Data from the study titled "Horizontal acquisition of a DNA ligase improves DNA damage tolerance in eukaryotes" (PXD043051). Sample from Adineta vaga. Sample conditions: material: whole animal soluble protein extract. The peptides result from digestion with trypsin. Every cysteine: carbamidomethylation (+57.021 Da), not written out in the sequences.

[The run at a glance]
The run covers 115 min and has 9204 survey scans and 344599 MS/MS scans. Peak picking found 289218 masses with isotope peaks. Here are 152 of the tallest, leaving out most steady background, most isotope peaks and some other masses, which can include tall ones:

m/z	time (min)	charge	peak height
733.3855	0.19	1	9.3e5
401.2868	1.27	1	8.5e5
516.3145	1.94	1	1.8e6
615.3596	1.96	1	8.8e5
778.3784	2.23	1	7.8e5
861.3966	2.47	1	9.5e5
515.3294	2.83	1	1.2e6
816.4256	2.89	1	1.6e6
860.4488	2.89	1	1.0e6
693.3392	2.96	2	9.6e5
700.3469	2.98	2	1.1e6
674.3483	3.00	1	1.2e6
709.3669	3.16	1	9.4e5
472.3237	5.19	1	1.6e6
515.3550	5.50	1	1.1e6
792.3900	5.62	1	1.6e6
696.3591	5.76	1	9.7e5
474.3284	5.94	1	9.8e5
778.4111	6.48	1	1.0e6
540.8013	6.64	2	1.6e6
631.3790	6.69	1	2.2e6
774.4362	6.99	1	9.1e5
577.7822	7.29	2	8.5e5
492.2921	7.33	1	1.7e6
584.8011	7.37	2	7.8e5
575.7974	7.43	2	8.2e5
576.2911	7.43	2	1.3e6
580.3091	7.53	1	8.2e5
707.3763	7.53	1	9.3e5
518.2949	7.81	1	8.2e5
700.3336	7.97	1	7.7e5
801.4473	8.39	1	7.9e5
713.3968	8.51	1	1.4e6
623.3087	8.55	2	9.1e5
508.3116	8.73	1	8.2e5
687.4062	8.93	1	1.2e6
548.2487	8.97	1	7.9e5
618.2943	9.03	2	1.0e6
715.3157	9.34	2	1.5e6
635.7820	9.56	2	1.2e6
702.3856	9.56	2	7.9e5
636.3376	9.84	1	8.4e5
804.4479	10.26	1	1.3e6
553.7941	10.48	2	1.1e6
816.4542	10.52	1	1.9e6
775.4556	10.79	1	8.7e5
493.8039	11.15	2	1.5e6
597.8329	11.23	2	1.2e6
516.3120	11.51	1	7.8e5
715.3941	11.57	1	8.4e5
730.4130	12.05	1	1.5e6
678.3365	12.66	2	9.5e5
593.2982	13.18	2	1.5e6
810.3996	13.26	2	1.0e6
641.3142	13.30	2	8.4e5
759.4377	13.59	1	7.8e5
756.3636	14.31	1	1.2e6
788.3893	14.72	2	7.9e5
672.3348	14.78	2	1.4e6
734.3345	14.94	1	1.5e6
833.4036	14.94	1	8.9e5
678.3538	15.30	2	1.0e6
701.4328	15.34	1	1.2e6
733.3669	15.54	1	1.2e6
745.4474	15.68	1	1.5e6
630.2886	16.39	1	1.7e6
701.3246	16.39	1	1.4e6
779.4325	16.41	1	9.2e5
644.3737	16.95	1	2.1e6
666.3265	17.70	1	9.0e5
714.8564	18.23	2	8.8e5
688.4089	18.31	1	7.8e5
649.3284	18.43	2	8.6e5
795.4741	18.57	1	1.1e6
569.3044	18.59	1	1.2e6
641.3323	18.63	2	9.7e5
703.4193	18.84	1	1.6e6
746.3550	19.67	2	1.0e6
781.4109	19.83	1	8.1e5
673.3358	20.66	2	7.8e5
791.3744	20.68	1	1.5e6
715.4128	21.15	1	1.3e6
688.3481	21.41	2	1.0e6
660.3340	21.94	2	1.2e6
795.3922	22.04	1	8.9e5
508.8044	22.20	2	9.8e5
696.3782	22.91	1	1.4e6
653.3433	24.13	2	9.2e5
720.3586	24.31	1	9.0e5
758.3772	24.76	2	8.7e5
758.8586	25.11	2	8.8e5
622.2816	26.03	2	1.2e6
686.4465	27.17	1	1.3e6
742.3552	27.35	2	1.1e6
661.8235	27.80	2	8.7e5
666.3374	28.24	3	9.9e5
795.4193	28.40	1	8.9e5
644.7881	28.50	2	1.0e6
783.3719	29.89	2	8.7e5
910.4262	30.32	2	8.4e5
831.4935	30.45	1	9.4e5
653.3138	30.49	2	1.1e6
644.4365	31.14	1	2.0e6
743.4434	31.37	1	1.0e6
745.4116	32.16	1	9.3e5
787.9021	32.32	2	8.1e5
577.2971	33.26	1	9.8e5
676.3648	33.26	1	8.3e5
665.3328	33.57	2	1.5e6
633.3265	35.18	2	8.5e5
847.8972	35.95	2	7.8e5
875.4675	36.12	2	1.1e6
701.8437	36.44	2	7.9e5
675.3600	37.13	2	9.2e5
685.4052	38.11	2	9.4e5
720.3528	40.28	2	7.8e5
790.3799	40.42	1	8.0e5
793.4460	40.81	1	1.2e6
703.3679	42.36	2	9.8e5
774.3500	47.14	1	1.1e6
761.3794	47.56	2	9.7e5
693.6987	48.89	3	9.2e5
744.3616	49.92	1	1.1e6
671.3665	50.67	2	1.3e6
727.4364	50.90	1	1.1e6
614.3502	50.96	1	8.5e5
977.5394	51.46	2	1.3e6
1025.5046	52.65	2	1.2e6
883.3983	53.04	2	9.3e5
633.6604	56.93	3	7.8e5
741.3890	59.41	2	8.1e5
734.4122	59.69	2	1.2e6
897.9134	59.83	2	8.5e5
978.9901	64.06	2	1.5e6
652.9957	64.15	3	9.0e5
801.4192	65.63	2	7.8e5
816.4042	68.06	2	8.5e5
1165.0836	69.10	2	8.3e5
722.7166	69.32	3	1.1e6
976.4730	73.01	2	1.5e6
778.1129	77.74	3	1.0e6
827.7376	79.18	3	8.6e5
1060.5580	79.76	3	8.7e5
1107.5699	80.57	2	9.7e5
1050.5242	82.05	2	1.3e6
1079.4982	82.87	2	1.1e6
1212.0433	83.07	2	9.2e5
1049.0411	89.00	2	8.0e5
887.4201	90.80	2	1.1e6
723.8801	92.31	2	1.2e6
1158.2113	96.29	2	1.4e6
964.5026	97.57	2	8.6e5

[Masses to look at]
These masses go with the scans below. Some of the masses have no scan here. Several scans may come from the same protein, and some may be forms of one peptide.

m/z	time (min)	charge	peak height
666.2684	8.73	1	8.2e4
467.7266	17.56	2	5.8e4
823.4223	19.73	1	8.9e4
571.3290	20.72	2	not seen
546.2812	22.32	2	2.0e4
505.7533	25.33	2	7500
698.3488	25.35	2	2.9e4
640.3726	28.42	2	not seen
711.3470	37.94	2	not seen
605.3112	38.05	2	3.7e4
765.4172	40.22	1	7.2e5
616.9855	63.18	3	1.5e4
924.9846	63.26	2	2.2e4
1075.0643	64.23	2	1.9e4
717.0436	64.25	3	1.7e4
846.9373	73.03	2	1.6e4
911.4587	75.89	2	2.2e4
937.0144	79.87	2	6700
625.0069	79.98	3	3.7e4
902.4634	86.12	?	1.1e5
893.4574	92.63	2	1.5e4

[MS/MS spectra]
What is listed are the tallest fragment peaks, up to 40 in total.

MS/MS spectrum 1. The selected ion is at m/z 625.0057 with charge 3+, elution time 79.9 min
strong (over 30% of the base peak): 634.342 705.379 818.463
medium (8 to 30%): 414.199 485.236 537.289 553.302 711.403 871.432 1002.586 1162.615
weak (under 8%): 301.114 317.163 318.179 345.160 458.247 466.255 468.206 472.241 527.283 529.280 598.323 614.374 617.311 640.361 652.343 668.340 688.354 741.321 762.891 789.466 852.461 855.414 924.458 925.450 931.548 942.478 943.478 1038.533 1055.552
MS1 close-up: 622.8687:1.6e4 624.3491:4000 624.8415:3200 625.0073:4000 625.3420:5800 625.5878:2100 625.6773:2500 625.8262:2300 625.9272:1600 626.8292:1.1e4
Ion assignments: y(4) (466.255); y(5) +A (537.289); y(6) +P (634.342); y(7) +A (705.379); y(8) +L (818.463); y(9) +I (931.548); y(10) +A (1002.586); y(11) +C (1162.615); b(4) (414.199); b(5) +A (485.236); b(6) +L (598.323); b(7) +I (711.403); b(8) +C (871.432); b(9) +A (942.478); b(10) +I (1055.552); y(6)-NH3 (617.311); y(7)-NH3 (688.354); b(5)-NH3 (468.206); b(9)-H2O (924.458); b(9)-NH3 (925.450); b(10)-NH3 (1038.533); DNA internal (301.114); ICA internal (345.160); ALIC internal (458.247); b(9) 13C (943.478)
Candidate sequences:
* ALDNALICAILAPAGPHR | 99%
Protein: 26S proteasome non-ATPase regulatory subunit 5 (KXQ929_LOCUS6961, A0A818Q7C4, Adineta steineri)

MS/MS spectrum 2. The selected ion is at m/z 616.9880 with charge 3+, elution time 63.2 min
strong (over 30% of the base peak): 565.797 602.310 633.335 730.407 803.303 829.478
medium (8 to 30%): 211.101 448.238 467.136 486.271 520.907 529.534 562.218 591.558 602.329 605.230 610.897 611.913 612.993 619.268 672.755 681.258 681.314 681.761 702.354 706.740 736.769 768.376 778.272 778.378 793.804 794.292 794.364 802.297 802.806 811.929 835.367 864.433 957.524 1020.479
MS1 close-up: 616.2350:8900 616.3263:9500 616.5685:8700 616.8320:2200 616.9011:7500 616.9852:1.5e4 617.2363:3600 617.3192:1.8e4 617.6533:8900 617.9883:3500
Ion assignments: y(6) (730.407); y(7) +V (829.478); y(8) +Q (957.524); b(4) (486.271); b(5) +F (633.335); b(8) +CVQ (1020.479)
Candidate sequences:
* RIESFCVQVNQILDK | 90%
Protein: a variant or close relative of 26S proteasome non-ATPase regulatory subunit 5 (KXQ929_LOCUS6961, A0A818Q7C4, Adineta steineri)

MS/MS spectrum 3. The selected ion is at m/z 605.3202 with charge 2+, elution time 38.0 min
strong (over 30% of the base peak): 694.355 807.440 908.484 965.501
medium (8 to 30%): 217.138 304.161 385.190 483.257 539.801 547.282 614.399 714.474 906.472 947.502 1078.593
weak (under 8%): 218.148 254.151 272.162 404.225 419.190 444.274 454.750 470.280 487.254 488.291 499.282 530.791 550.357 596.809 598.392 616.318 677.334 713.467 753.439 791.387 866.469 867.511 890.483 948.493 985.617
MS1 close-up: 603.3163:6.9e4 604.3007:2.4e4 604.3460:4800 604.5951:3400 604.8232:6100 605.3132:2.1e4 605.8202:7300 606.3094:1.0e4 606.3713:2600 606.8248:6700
Ion assignments: y(2) +ER (304.161); y(3) +D (419.190); y(4) +K (547.282); y(5) +F (694.355); y(6) +L (807.440); y(6)++ (404.225); y(7) +T (908.484); y(7)++ (454.750); y(8) +G (965.501); y(8)++ (483.257); y(9) +L (1078.593); y(9)++ (539.801); b(8) (906.472); y(5)-NH3 (677.334); y(7)-H2O (890.483); y(8)-H2O (947.502); y(8)-NH3 (948.493); y(9)-H2O++ (530.791); b(4)-H2O (385.190); a(2) (217.138); p-NH3++ (596.809); LGT-H2O internal (254.151); LGT internal (272.162)
Candidate sequences:
* MLGTLFKDER | 99%
Protein: 26S proteasome non-ATPase regulatory subunit 5 (KXQ929_LOCUS6961, A0A818Q7C4, Adineta steineri)

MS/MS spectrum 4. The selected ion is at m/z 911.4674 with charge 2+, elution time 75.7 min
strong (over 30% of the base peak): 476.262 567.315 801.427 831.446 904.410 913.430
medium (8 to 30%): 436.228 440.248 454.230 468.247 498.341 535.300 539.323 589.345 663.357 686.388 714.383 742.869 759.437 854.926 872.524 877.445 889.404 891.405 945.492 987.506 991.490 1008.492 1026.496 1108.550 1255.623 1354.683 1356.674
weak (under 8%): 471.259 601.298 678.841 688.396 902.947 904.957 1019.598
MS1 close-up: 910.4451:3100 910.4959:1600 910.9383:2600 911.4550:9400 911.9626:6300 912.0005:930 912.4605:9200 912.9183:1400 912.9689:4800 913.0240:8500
Ion assignments: y(3) +FNR (436.228); y(4) +V (535.300); y(5) +Q (663.357); y(7) +PA (831.446); y(8) +N (945.492); y(9) +Y (1108.550); y(10) +F (1255.623); y(11) +V (1354.683); y(15)++ (854.926); b(5) (468.247); b(6) +V (567.315); b(7) +F (714.383); b(8) +Y (877.445); b(9) +N (991.490); a(5) (440.248); a(6) (539.323); a(7) (686.388); p-NH3++ (902.947); PEGAV internal (454.230); PEGAVF internal (601.298)
Candidate sequences:
* LPEGAVFYNPAQVFNR | 99%
Protein: Acetyl-CoA carboxylase (IZO911_LOCUS13548, A0A814BA31, Adineta steineri)

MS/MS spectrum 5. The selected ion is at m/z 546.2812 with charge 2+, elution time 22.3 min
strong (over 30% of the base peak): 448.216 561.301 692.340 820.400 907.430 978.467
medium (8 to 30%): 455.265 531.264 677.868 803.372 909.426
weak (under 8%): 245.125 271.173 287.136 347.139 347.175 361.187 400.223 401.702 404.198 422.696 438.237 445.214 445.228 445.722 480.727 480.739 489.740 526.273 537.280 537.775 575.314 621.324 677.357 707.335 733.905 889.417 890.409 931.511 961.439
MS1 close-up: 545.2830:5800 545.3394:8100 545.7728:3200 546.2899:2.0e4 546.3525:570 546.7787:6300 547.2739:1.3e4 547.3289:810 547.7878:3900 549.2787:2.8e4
Ion assignments: y(3) +EGR (361.187); y(4) +S (448.216); y(5) +I (561.301); y(6) +M (692.340); y(7) +Q (820.400); y(8) +S (907.430); y(9) +A (978.467); y(9)++ (489.740); b(4) (400.223); b(5) +M (531.264); y(7)-NH3 (803.372); y(7)-H2O++ (401.702); y(8)-H2O (889.417); y(8)-NH3 (890.409); y(8)-H2O++ (445.214); y(9)-NH3 (961.439); y(9)-H2O++ (480.727); p-H2O++ (537.280); p-NH3++ (537.775); ASQ internal (287.136); SQM internal (347.139)
Candidate sequences:
* IASQMISEGR | 99%
Protein: 26S proteasome non-ATPase regulatory subunit 5 (KXQ929_LOCUS6961, A0A818Q7C4, Adineta steineri)

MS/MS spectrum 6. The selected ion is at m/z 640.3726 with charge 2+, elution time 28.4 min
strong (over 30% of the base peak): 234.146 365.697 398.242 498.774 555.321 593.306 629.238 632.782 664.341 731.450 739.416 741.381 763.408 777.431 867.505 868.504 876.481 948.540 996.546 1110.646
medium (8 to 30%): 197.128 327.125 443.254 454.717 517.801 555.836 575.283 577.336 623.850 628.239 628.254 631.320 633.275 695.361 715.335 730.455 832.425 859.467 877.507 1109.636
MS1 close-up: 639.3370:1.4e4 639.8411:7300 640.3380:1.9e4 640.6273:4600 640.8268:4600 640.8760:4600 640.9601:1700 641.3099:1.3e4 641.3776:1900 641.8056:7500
Ion assignments: y(2) +SK (234.146); y(7) (730.455); y(8) +H (867.505); y(9) +E (996.546); y(9)++ (498.774); y(10) +I (1109.636); y(10)++ (555.321); b(6) (664.341); b(7) +L (777.431); b(8) +V (876.481); b(8)-NH3 (859.467); NLVA internal (398.242)
Candidate sequences:
* AVIEHNLVAVSK | 99%
Protein: 26S proteasome non-ATPase regulatory subunit 5 (KXQ929_LOCUS6961, A0A818Q7C4, Adineta steineri)

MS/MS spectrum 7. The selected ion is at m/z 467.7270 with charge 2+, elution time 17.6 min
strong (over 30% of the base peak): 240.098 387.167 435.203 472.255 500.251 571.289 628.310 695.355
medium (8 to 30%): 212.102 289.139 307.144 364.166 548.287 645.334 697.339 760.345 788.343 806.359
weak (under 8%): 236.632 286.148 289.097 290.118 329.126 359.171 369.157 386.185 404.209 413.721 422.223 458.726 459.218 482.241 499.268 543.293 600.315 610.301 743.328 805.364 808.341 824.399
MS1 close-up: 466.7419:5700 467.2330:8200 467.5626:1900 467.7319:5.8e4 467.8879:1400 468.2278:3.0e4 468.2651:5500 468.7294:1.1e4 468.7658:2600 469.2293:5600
Ion assignments: y(2) +CK (307.144); y(3) +G (364.166); y(4) +A (435.203); y(5) +I (548.287); y(6) +F (695.355); b(2) +[-17.0265]-QQ (240.098); b(3) +F (387.167); b(4) +I (500.251); b(5) +A (571.289); b(6) +G (628.310); b(7) +C (788.343); y(2)-NH3 (290.118); b(3)-H2O (369.157); b(4)-H2O (482.241); b(6)-H2O (610.301); a(2) (212.102); a(3) (359.171); a(4) (472.255); a(5) (543.293); a(6) (600.315); a(7) (760.345); p-H2O++ (458.726); p-NH3++ (459.218); AGC internal (289.097)
Candidate sequences:
* [-17.0265]-QQFIAGCK | 99%
Protein: EF-hand domain-containing protein (KXQ929_LOCUS39007, A0A820AAJ4, Adineta steineri)

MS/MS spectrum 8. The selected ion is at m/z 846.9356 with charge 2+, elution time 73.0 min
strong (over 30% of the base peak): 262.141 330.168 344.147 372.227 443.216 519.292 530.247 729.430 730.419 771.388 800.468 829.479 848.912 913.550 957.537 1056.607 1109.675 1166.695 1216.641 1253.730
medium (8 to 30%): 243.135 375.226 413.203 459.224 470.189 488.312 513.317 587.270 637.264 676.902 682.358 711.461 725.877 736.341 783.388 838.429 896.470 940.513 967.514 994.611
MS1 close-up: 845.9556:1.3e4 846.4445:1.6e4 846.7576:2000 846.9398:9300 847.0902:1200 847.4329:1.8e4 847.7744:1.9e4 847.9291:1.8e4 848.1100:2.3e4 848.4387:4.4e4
Against scan 2, this peptide measures about 156.09 Da lighter. The peaks in common include scan 2's y(6), y(7) and y(8).
Ion assignments: y(2) +DK (262.141); y(3) +L (375.226); y(4) +I (488.312); y(6) +NQ (730.419); y(7) +V (829.479); y(8) +Q (957.537); y(9) +V (1056.607); y(10) +C (1216.641); y(11)++ +F (682.358); y(12)++ +S (725.877); b(2) +IE (243.135); b(3) +S (330.168); b(5) +FC (637.264); b(6) +V (736.341); y(8)-NH3 (940.513); b(4)-H2O (459.224); p-NH3++ (838.429)
Candidate sequences:
* IESFCVQVNQILDK | 99%
Protein: a variant or close relative of 26S proteasome non-ATPase regulatory subunit 5 (KXQ929_LOCUS6961, A0A818Q7C4, Adineta steineri)

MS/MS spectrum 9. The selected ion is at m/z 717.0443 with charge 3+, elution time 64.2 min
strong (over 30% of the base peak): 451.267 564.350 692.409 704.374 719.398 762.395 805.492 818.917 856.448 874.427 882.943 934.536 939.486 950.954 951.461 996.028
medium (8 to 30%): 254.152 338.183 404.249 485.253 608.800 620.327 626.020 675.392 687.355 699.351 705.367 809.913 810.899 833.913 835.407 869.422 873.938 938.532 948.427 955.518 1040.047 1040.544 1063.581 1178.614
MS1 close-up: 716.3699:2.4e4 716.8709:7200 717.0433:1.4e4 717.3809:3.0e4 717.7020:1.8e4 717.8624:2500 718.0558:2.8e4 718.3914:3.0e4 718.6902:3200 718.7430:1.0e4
Ion assignments: y(2) +YR (338.183); y(3) +L (451.267); y(4) +I (564.350); y(5) +Q (692.409); y(6) +L (805.492); y(7) +E (934.536); y(8) +E (1063.581); y(9) +D (1178.614); y(11)++ +TK (704.374); y(13)++ +ND (818.917); y(14)++ +Q (882.943); y(15)++ +L (939.486); y(16)++ +L (996.028); y(13)-H2O++ (809.913); y(14)-H2O++ (873.938); y(14)-NH3++ (874.427); b(3)-H2O (254.152)
Candidate sequences:
* ASLLQNDTKDEELQILYR | 99%
Protein: 26S proteasome non-ATPase regulatory subunit 5 (KXQ929_LOCUS6961, A0A818Q7C4, Adineta steineri)

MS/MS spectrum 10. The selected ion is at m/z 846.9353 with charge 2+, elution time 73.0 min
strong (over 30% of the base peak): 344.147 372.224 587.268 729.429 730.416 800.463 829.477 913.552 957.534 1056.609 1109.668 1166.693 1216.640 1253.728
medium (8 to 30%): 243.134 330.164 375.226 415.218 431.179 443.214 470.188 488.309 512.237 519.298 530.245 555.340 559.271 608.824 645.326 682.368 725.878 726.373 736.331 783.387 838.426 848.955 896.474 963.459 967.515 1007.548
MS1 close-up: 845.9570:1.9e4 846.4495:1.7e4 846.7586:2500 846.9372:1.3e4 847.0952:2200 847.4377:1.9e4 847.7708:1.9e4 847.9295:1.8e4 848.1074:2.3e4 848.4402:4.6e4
Same precursor as scan 8 and at about the same time. Shared peaks include scan 8's y(4), y(6), y(7), y(8), y(9), y(10), y(11)++ and y(12)++.
Ion assignments: y(3) +LDK (375.226); y(4) +I (488.309); y(6) +NQ (730.416); y(7) +V (829.477); y(8) +Q (957.534); y(9) +V (1056.609); y(10) +C (1216.640); y(10)++ (608.824); y(11)++ +F (682.368); y(12)++ +S (725.878); b(2) +IE (243.134); b(3) +S (330.164); b(6) +FCV (736.331); b(8) +QV (963.459); p-NH3++ (838.426); y(12)++ 13C (726.373)
Candidate sequences:
* IESFCVQVNQILDK | 99%
Protein: a variant or close relative of 26S proteasome non-ATPase regulatory subunit 5 (KXQ929_LOCUS6961, A0A818Q7C4, Adineta steineri)

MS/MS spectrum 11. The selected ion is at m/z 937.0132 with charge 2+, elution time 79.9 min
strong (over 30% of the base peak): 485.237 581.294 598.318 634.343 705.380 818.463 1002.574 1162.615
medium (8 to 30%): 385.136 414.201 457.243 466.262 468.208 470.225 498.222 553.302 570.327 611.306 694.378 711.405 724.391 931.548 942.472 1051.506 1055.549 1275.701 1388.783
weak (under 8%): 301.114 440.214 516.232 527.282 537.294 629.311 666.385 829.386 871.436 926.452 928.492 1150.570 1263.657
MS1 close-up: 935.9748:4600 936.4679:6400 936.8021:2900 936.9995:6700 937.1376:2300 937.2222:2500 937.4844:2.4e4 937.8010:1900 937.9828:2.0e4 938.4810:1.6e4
The same neutral mass as scan 1, at another charge and at about the same time. The peaks in common include that scan's b(9), b(10), y(5), y(6), y(7), y(8), y(9) and y(11).
Ion assignments: y(5) (537.294); y(6) +P (634.343); y(7) +A (705.380); y(8) +L (818.463); y(9) +I (931.548); y(11) +CA (1162.615); y(12) +I (1275.701); y(13) +L (1388.783); b(4) (414.201); b(5) +A (485.237); b(6) +L (598.318); b(7) +I (711.405); b(8) +C (871.436); b(9) +A (942.472); b(10) +I (1055.549); b(5)-NH3 (468.208); b(6)-NH3 (581.294); b(7)-NH3 (694.378); a(5) (457.243); a(6) (570.327); p-NH3++ (928.492); DNA internal (301.114)
Candidate sequences:
* ALDNALICAILAPAGPHR | 99%
Protein: 26S proteasome non-ATPase regulatory subunit 5 (KXQ929_LOCUS6961, A0A818Q7C4, Adineta steineri)

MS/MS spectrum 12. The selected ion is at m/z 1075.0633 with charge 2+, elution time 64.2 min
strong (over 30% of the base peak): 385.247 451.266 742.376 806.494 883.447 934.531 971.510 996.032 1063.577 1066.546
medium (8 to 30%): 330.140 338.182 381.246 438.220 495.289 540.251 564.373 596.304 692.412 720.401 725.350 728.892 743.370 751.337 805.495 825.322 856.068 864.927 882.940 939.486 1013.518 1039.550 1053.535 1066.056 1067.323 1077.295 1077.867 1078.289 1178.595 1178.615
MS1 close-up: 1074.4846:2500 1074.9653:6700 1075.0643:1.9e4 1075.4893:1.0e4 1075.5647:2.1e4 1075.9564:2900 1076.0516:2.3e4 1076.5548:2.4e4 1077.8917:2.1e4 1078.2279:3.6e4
The same neutral mass as scan 9, at another charge and at about the same time. Recurring here: scan 9's y(5), y(6), y(7), y(8), y(9), y(14)++, y(15)++ and y(16)++.
Ion assignments: y(2) +YR (338.182); y(3) +L (451.266); y(5) +QI (692.412); y(6) +L (805.495); y(7) +E (934.531); y(8) +E (1063.577); y(9) +D (1178.615); y(14)++ (882.940); y(15)++ +L (939.486); y(16)++ +L (996.032); y(17)++ +S (1039.550); b(4) (385.247); b(7) +QND (742.376); b(9) +TK (971.510); b(5)-H2O (495.289); b(7)-NH3 (725.350); p-H2O++ (1066.056); p-NH3++ (1066.546)
Candidate sequences:
* ASLLQNDTKDEELQILYR | 99%
Protein: 26S proteasome non-ATPase regulatory subunit 5 (KXQ929_LOCUS6961, A0A818Q7C4, Adineta steineri)

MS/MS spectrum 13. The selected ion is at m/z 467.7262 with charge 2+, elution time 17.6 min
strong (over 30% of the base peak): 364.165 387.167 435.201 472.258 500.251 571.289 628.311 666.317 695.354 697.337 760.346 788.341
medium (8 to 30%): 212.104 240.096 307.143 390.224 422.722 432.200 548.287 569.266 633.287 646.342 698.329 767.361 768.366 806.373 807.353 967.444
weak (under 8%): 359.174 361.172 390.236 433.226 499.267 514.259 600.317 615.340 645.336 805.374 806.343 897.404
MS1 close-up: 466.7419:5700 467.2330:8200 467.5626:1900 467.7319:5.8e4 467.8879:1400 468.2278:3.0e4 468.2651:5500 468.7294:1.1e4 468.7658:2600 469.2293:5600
The same precursor as scan 7 and at about the same time. The peaks in common include that scan's b(5), b(6), b(7), y(2), y(3), y(4), y(5) and y(6).
Ion assignments: y(2) +CK (307.143); y(3) +G (364.165); y(4) +A (435.201); y(5) +I (548.287); y(6) +F (695.354); b(2) +[-17.0265]-QQ (240.096); b(3) +F (387.167); b(4) +I (500.251); b(5) +A (571.289); b(6) +G (628.311); b(7) +C (788.341); a(2) (212.104); a(3) (359.174); a(4) (472.258); a(6) (600.317); a(7) (760.346)
Candidate sequences:
* [-17.0265]-QQFIAGCK | 99%
Protein: EF-hand domain-containing protein (KXQ929_LOCUS39007, A0A820AAJ4, Adineta steineri)

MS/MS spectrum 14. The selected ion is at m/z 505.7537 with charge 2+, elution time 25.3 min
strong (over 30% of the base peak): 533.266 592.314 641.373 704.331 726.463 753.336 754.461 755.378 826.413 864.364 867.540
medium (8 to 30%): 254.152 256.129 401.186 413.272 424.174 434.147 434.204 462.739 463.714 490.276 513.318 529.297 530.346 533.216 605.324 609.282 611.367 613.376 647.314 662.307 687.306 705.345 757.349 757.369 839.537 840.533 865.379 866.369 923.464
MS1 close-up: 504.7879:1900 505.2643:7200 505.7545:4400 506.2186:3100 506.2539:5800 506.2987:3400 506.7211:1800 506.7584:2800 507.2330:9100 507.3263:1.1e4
Ion assignments: y(5) (592.314); y(6) +Y (755.378); y(7) +A (826.413); y(8) +P (923.464); b(3) +SPA (256.129); b(4)-H2O (401.186)
Candidate sequences:
* SPAYSMLNK | 85%
Protein: 26S proteasome non-ATPase regulatory subunit 5 (KXQ929_LOCUS6961, A0A818Q7C4, Adineta steineri)

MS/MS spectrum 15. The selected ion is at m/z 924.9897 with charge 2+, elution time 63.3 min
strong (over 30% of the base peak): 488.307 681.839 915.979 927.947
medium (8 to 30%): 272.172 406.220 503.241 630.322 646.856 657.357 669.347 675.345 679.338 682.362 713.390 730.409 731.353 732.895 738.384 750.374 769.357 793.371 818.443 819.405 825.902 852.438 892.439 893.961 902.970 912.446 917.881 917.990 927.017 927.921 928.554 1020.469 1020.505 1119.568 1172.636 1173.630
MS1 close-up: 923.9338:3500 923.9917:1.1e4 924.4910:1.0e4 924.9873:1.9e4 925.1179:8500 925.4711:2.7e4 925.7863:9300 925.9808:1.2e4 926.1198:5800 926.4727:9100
Compared with scan 8, the neutral mass is about 156.11 Da heavier. Shared peaks include scan 8's y(4), y(6) and y(11)++. Moved by the same mass: that scan's b(5) to 793.371 (b(6) here), b(6) to 892.439 (b(7) here).
Ion assignments: y(4) (488.307); y(6) +NQ (730.409); y(11)++ (682.362); b(6) (793.371); b(7) +V (892.439); b(8) +Q (1020.505); b(9) +V (1119.568); y(6)-NH3 (713.390); p-H2O++ (915.979)
Candidate sequences:
* RIESFCVQVNQILDK | 90%
Protein: a variant or close relative of 26S proteasome non-ATPase regulatory subunit 5 (KXQ929_LOCUS6961, A0A818Q7C4, Adineta steineri)

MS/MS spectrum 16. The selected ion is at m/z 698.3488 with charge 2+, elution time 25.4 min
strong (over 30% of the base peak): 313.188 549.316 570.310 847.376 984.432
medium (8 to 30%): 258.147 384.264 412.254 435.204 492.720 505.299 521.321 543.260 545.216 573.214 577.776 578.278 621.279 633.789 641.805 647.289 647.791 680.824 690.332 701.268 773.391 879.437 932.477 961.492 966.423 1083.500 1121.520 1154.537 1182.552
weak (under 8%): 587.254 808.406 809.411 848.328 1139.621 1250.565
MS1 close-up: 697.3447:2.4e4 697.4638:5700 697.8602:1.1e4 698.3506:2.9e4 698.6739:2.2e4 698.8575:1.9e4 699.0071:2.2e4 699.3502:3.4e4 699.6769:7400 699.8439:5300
Ion assignments: -
Candidate sequences: none found

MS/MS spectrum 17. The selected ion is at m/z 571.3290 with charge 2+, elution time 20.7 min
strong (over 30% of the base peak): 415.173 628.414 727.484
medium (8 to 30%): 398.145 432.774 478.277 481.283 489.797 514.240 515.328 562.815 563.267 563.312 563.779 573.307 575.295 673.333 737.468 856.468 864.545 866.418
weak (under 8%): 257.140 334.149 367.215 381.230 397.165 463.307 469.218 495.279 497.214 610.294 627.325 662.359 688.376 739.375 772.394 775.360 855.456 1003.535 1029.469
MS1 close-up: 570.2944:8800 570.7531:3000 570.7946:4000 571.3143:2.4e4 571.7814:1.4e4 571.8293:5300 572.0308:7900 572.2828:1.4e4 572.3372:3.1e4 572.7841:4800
Ion assignments: y(4) (515.328); y(5) +I (628.414); y(6) +V (727.484); y(7) +H (864.545); y(7)++ (432.774); y(8)++ +N (489.797); b(3) +YNH (415.173); b(4) +V (514.240); b(5) +I (627.325); y(8)-NH3++ (481.283); b(3)-H2O (397.165); b(3)-NH3 (398.145); b(4)-NH3 (497.214); b(5)-NH3 (610.294); p-NH3++ (562.815); p-NH3++ 13C (563.312)
Candidate sequences:
* YNHVILVQR | 75%

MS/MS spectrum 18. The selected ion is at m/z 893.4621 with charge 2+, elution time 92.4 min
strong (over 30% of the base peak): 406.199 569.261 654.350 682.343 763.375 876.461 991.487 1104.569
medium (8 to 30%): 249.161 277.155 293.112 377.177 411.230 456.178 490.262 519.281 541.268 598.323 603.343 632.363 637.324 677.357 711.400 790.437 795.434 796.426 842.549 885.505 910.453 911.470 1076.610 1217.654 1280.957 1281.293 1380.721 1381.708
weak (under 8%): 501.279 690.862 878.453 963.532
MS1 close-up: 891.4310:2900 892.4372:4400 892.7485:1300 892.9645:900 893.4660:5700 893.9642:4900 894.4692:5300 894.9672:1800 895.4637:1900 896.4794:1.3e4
Ion assignments: y(3) +DSR (377.177); y(4) +I (490.262); y(5) +L (603.343); y(6) +C (763.375); y(7) +L (876.461); y(8) +D (991.487); y(9) +I (1104.569); y(10) +L (1217.654); y(11) +Y (1380.721); y(11)++ (690.862); b(2) +LY (277.155); b(3) +E (406.199); b(4) +Y (569.261); b(5) +L (682.343); b(6) +I (795.434); b(7) +D (910.453); a(2) (249.161); a(4) (541.268); a(5) (654.350); YE internal (293.112); YEY internal (456.178); EYLI internal (519.281)
Candidate sequences:
* LYEYLIDLCLIDSR | 99%
Protein: a variant or close relative of 26S proteasome non-ATPase regulatory subunit 5 (KXQ929_LOCUS6961, A0A818Q7C4, Adineta steineri)

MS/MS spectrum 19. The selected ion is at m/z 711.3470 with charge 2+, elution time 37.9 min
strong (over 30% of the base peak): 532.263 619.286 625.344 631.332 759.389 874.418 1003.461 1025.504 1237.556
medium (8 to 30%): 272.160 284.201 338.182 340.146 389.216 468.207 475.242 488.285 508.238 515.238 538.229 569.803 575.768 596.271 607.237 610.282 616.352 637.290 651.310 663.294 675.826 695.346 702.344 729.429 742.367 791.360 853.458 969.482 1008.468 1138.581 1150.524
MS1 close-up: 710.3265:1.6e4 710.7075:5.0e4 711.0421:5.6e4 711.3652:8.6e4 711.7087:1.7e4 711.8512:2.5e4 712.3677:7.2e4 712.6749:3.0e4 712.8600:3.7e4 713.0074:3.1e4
Ion assignments: y(2) +YR (338.182); y(3) +H (475.242); y(4) +G (532.263); y(5) +V (631.332); y(6) +Q (759.389); y(7) +D (874.418); y(8) +E (1003.461); y(9) +F (1150.524); y(9)++ (575.768); y(10) +S (1237.556); y(10)++ (619.286); y(11)++ +I (675.826); b(3) +AIS (272.160); b(6) +FED (663.294); b(7) +Q (791.360); y(4)-NH3 (515.238); y(6)-NH3 (742.367); y(10)-H2O++ (610.282); p-H2O++ (702.344)
Candidate sequences:
* AISFEDQVGHYR | 99%
Protein: 26S proteasome non-ATPase regulatory subunit 5 (KXQ929_LOCUS6961, A0A818Q7C4, Adineta steineri)
Probable second peptide in the scan: AVLIGDEVHVAGNK (2+, m/z 711.39): y(4) (389.216); y(5) (488.285); y(6) (625.344); y(8) (853.458); y(10) (1025.504); y(11) (1138.581)

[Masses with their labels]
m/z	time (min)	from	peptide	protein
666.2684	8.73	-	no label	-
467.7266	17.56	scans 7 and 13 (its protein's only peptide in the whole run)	[-17.0265]-QQFIAGCK	EF-hand domain-containing protein (A0A820AAJ4) (rests on one peptide)
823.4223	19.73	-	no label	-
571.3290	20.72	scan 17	YNHVILVQR (uncertain)	-
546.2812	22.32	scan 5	IASQMISEGR	26S proteasome non-ATPase regulatory subunit 5 (A0A818Q7C4)
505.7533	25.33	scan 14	SPAYSMLNK	26S proteasome non-ATPase regulatory subunit 5 (A0A818Q7C4)
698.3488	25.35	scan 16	no label	-
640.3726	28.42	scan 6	AVIEHNLVAVSK	26S proteasome non-ATPase regulatory subunit 5 (A0A818Q7C4)
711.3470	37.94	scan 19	AISFEDQVGHYR	26S proteasome non-ATPase regulatory subunit 5 (A0A818Q7C4)
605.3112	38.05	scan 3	MLGTLFKDER	26S proteasome non-ATPase regulatory subunit 5 (A0A818Q7C4)
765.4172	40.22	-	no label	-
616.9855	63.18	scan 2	RIESFCVQVNQILDK	a variant or close relative of 26S proteasome non-ATPase regulatory subunit 5 (A0A818Q7C4)
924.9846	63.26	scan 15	RIESFCVQVNQILDK	a variant or close relative of 26S proteasome non-ATPase regulatory subunit 5 (A0A818Q7C4)
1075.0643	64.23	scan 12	ASLLQNDTKDEELQILYR	26S proteasome non-ATPase regulatory subunit 5 (A0A818Q7C4)
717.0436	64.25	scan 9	ASLLQNDTKDEELQILYR	26S proteasome non-ATPase regulatory subunit 5 (A0A818Q7C4)
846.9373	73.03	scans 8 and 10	IESFCVQVNQILDK	a variant or close relative of 26S proteasome non-ATPase regulatory subunit 5 (A0A818Q7C4)
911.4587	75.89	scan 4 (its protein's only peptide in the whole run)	LPEGAVFYNPAQVFNR	Acetyl-CoA carboxylase (A0A814BA31) (rests on one peptide)
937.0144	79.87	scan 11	ALDNALICAILAPAGPHR	26S proteasome non-ATPase regulatory subunit 5 (A0A818Q7C4)
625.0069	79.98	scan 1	ALDNALICAILAPAGPHR	26S proteasome non-ATPase regulatory subunit 5 (A0A818Q7C4)
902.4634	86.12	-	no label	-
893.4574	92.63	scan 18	LYEYLIDLCLIDSR	a variant or close relative of 26S proteasome non-ATPase regulatory subunit 5 (A0A818Q7C4)

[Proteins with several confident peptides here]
- Scans 1, 2, 3, 5, 6, 8, 9, 10, 11, 12, 14, 15, 18 and 19: 10 peptides of 26S proteasome non-ATPase regulatory subunit 5 (KXQ929_LOCUS6961, A0A818Q7C4, Adineta steineri) or of its close relatives.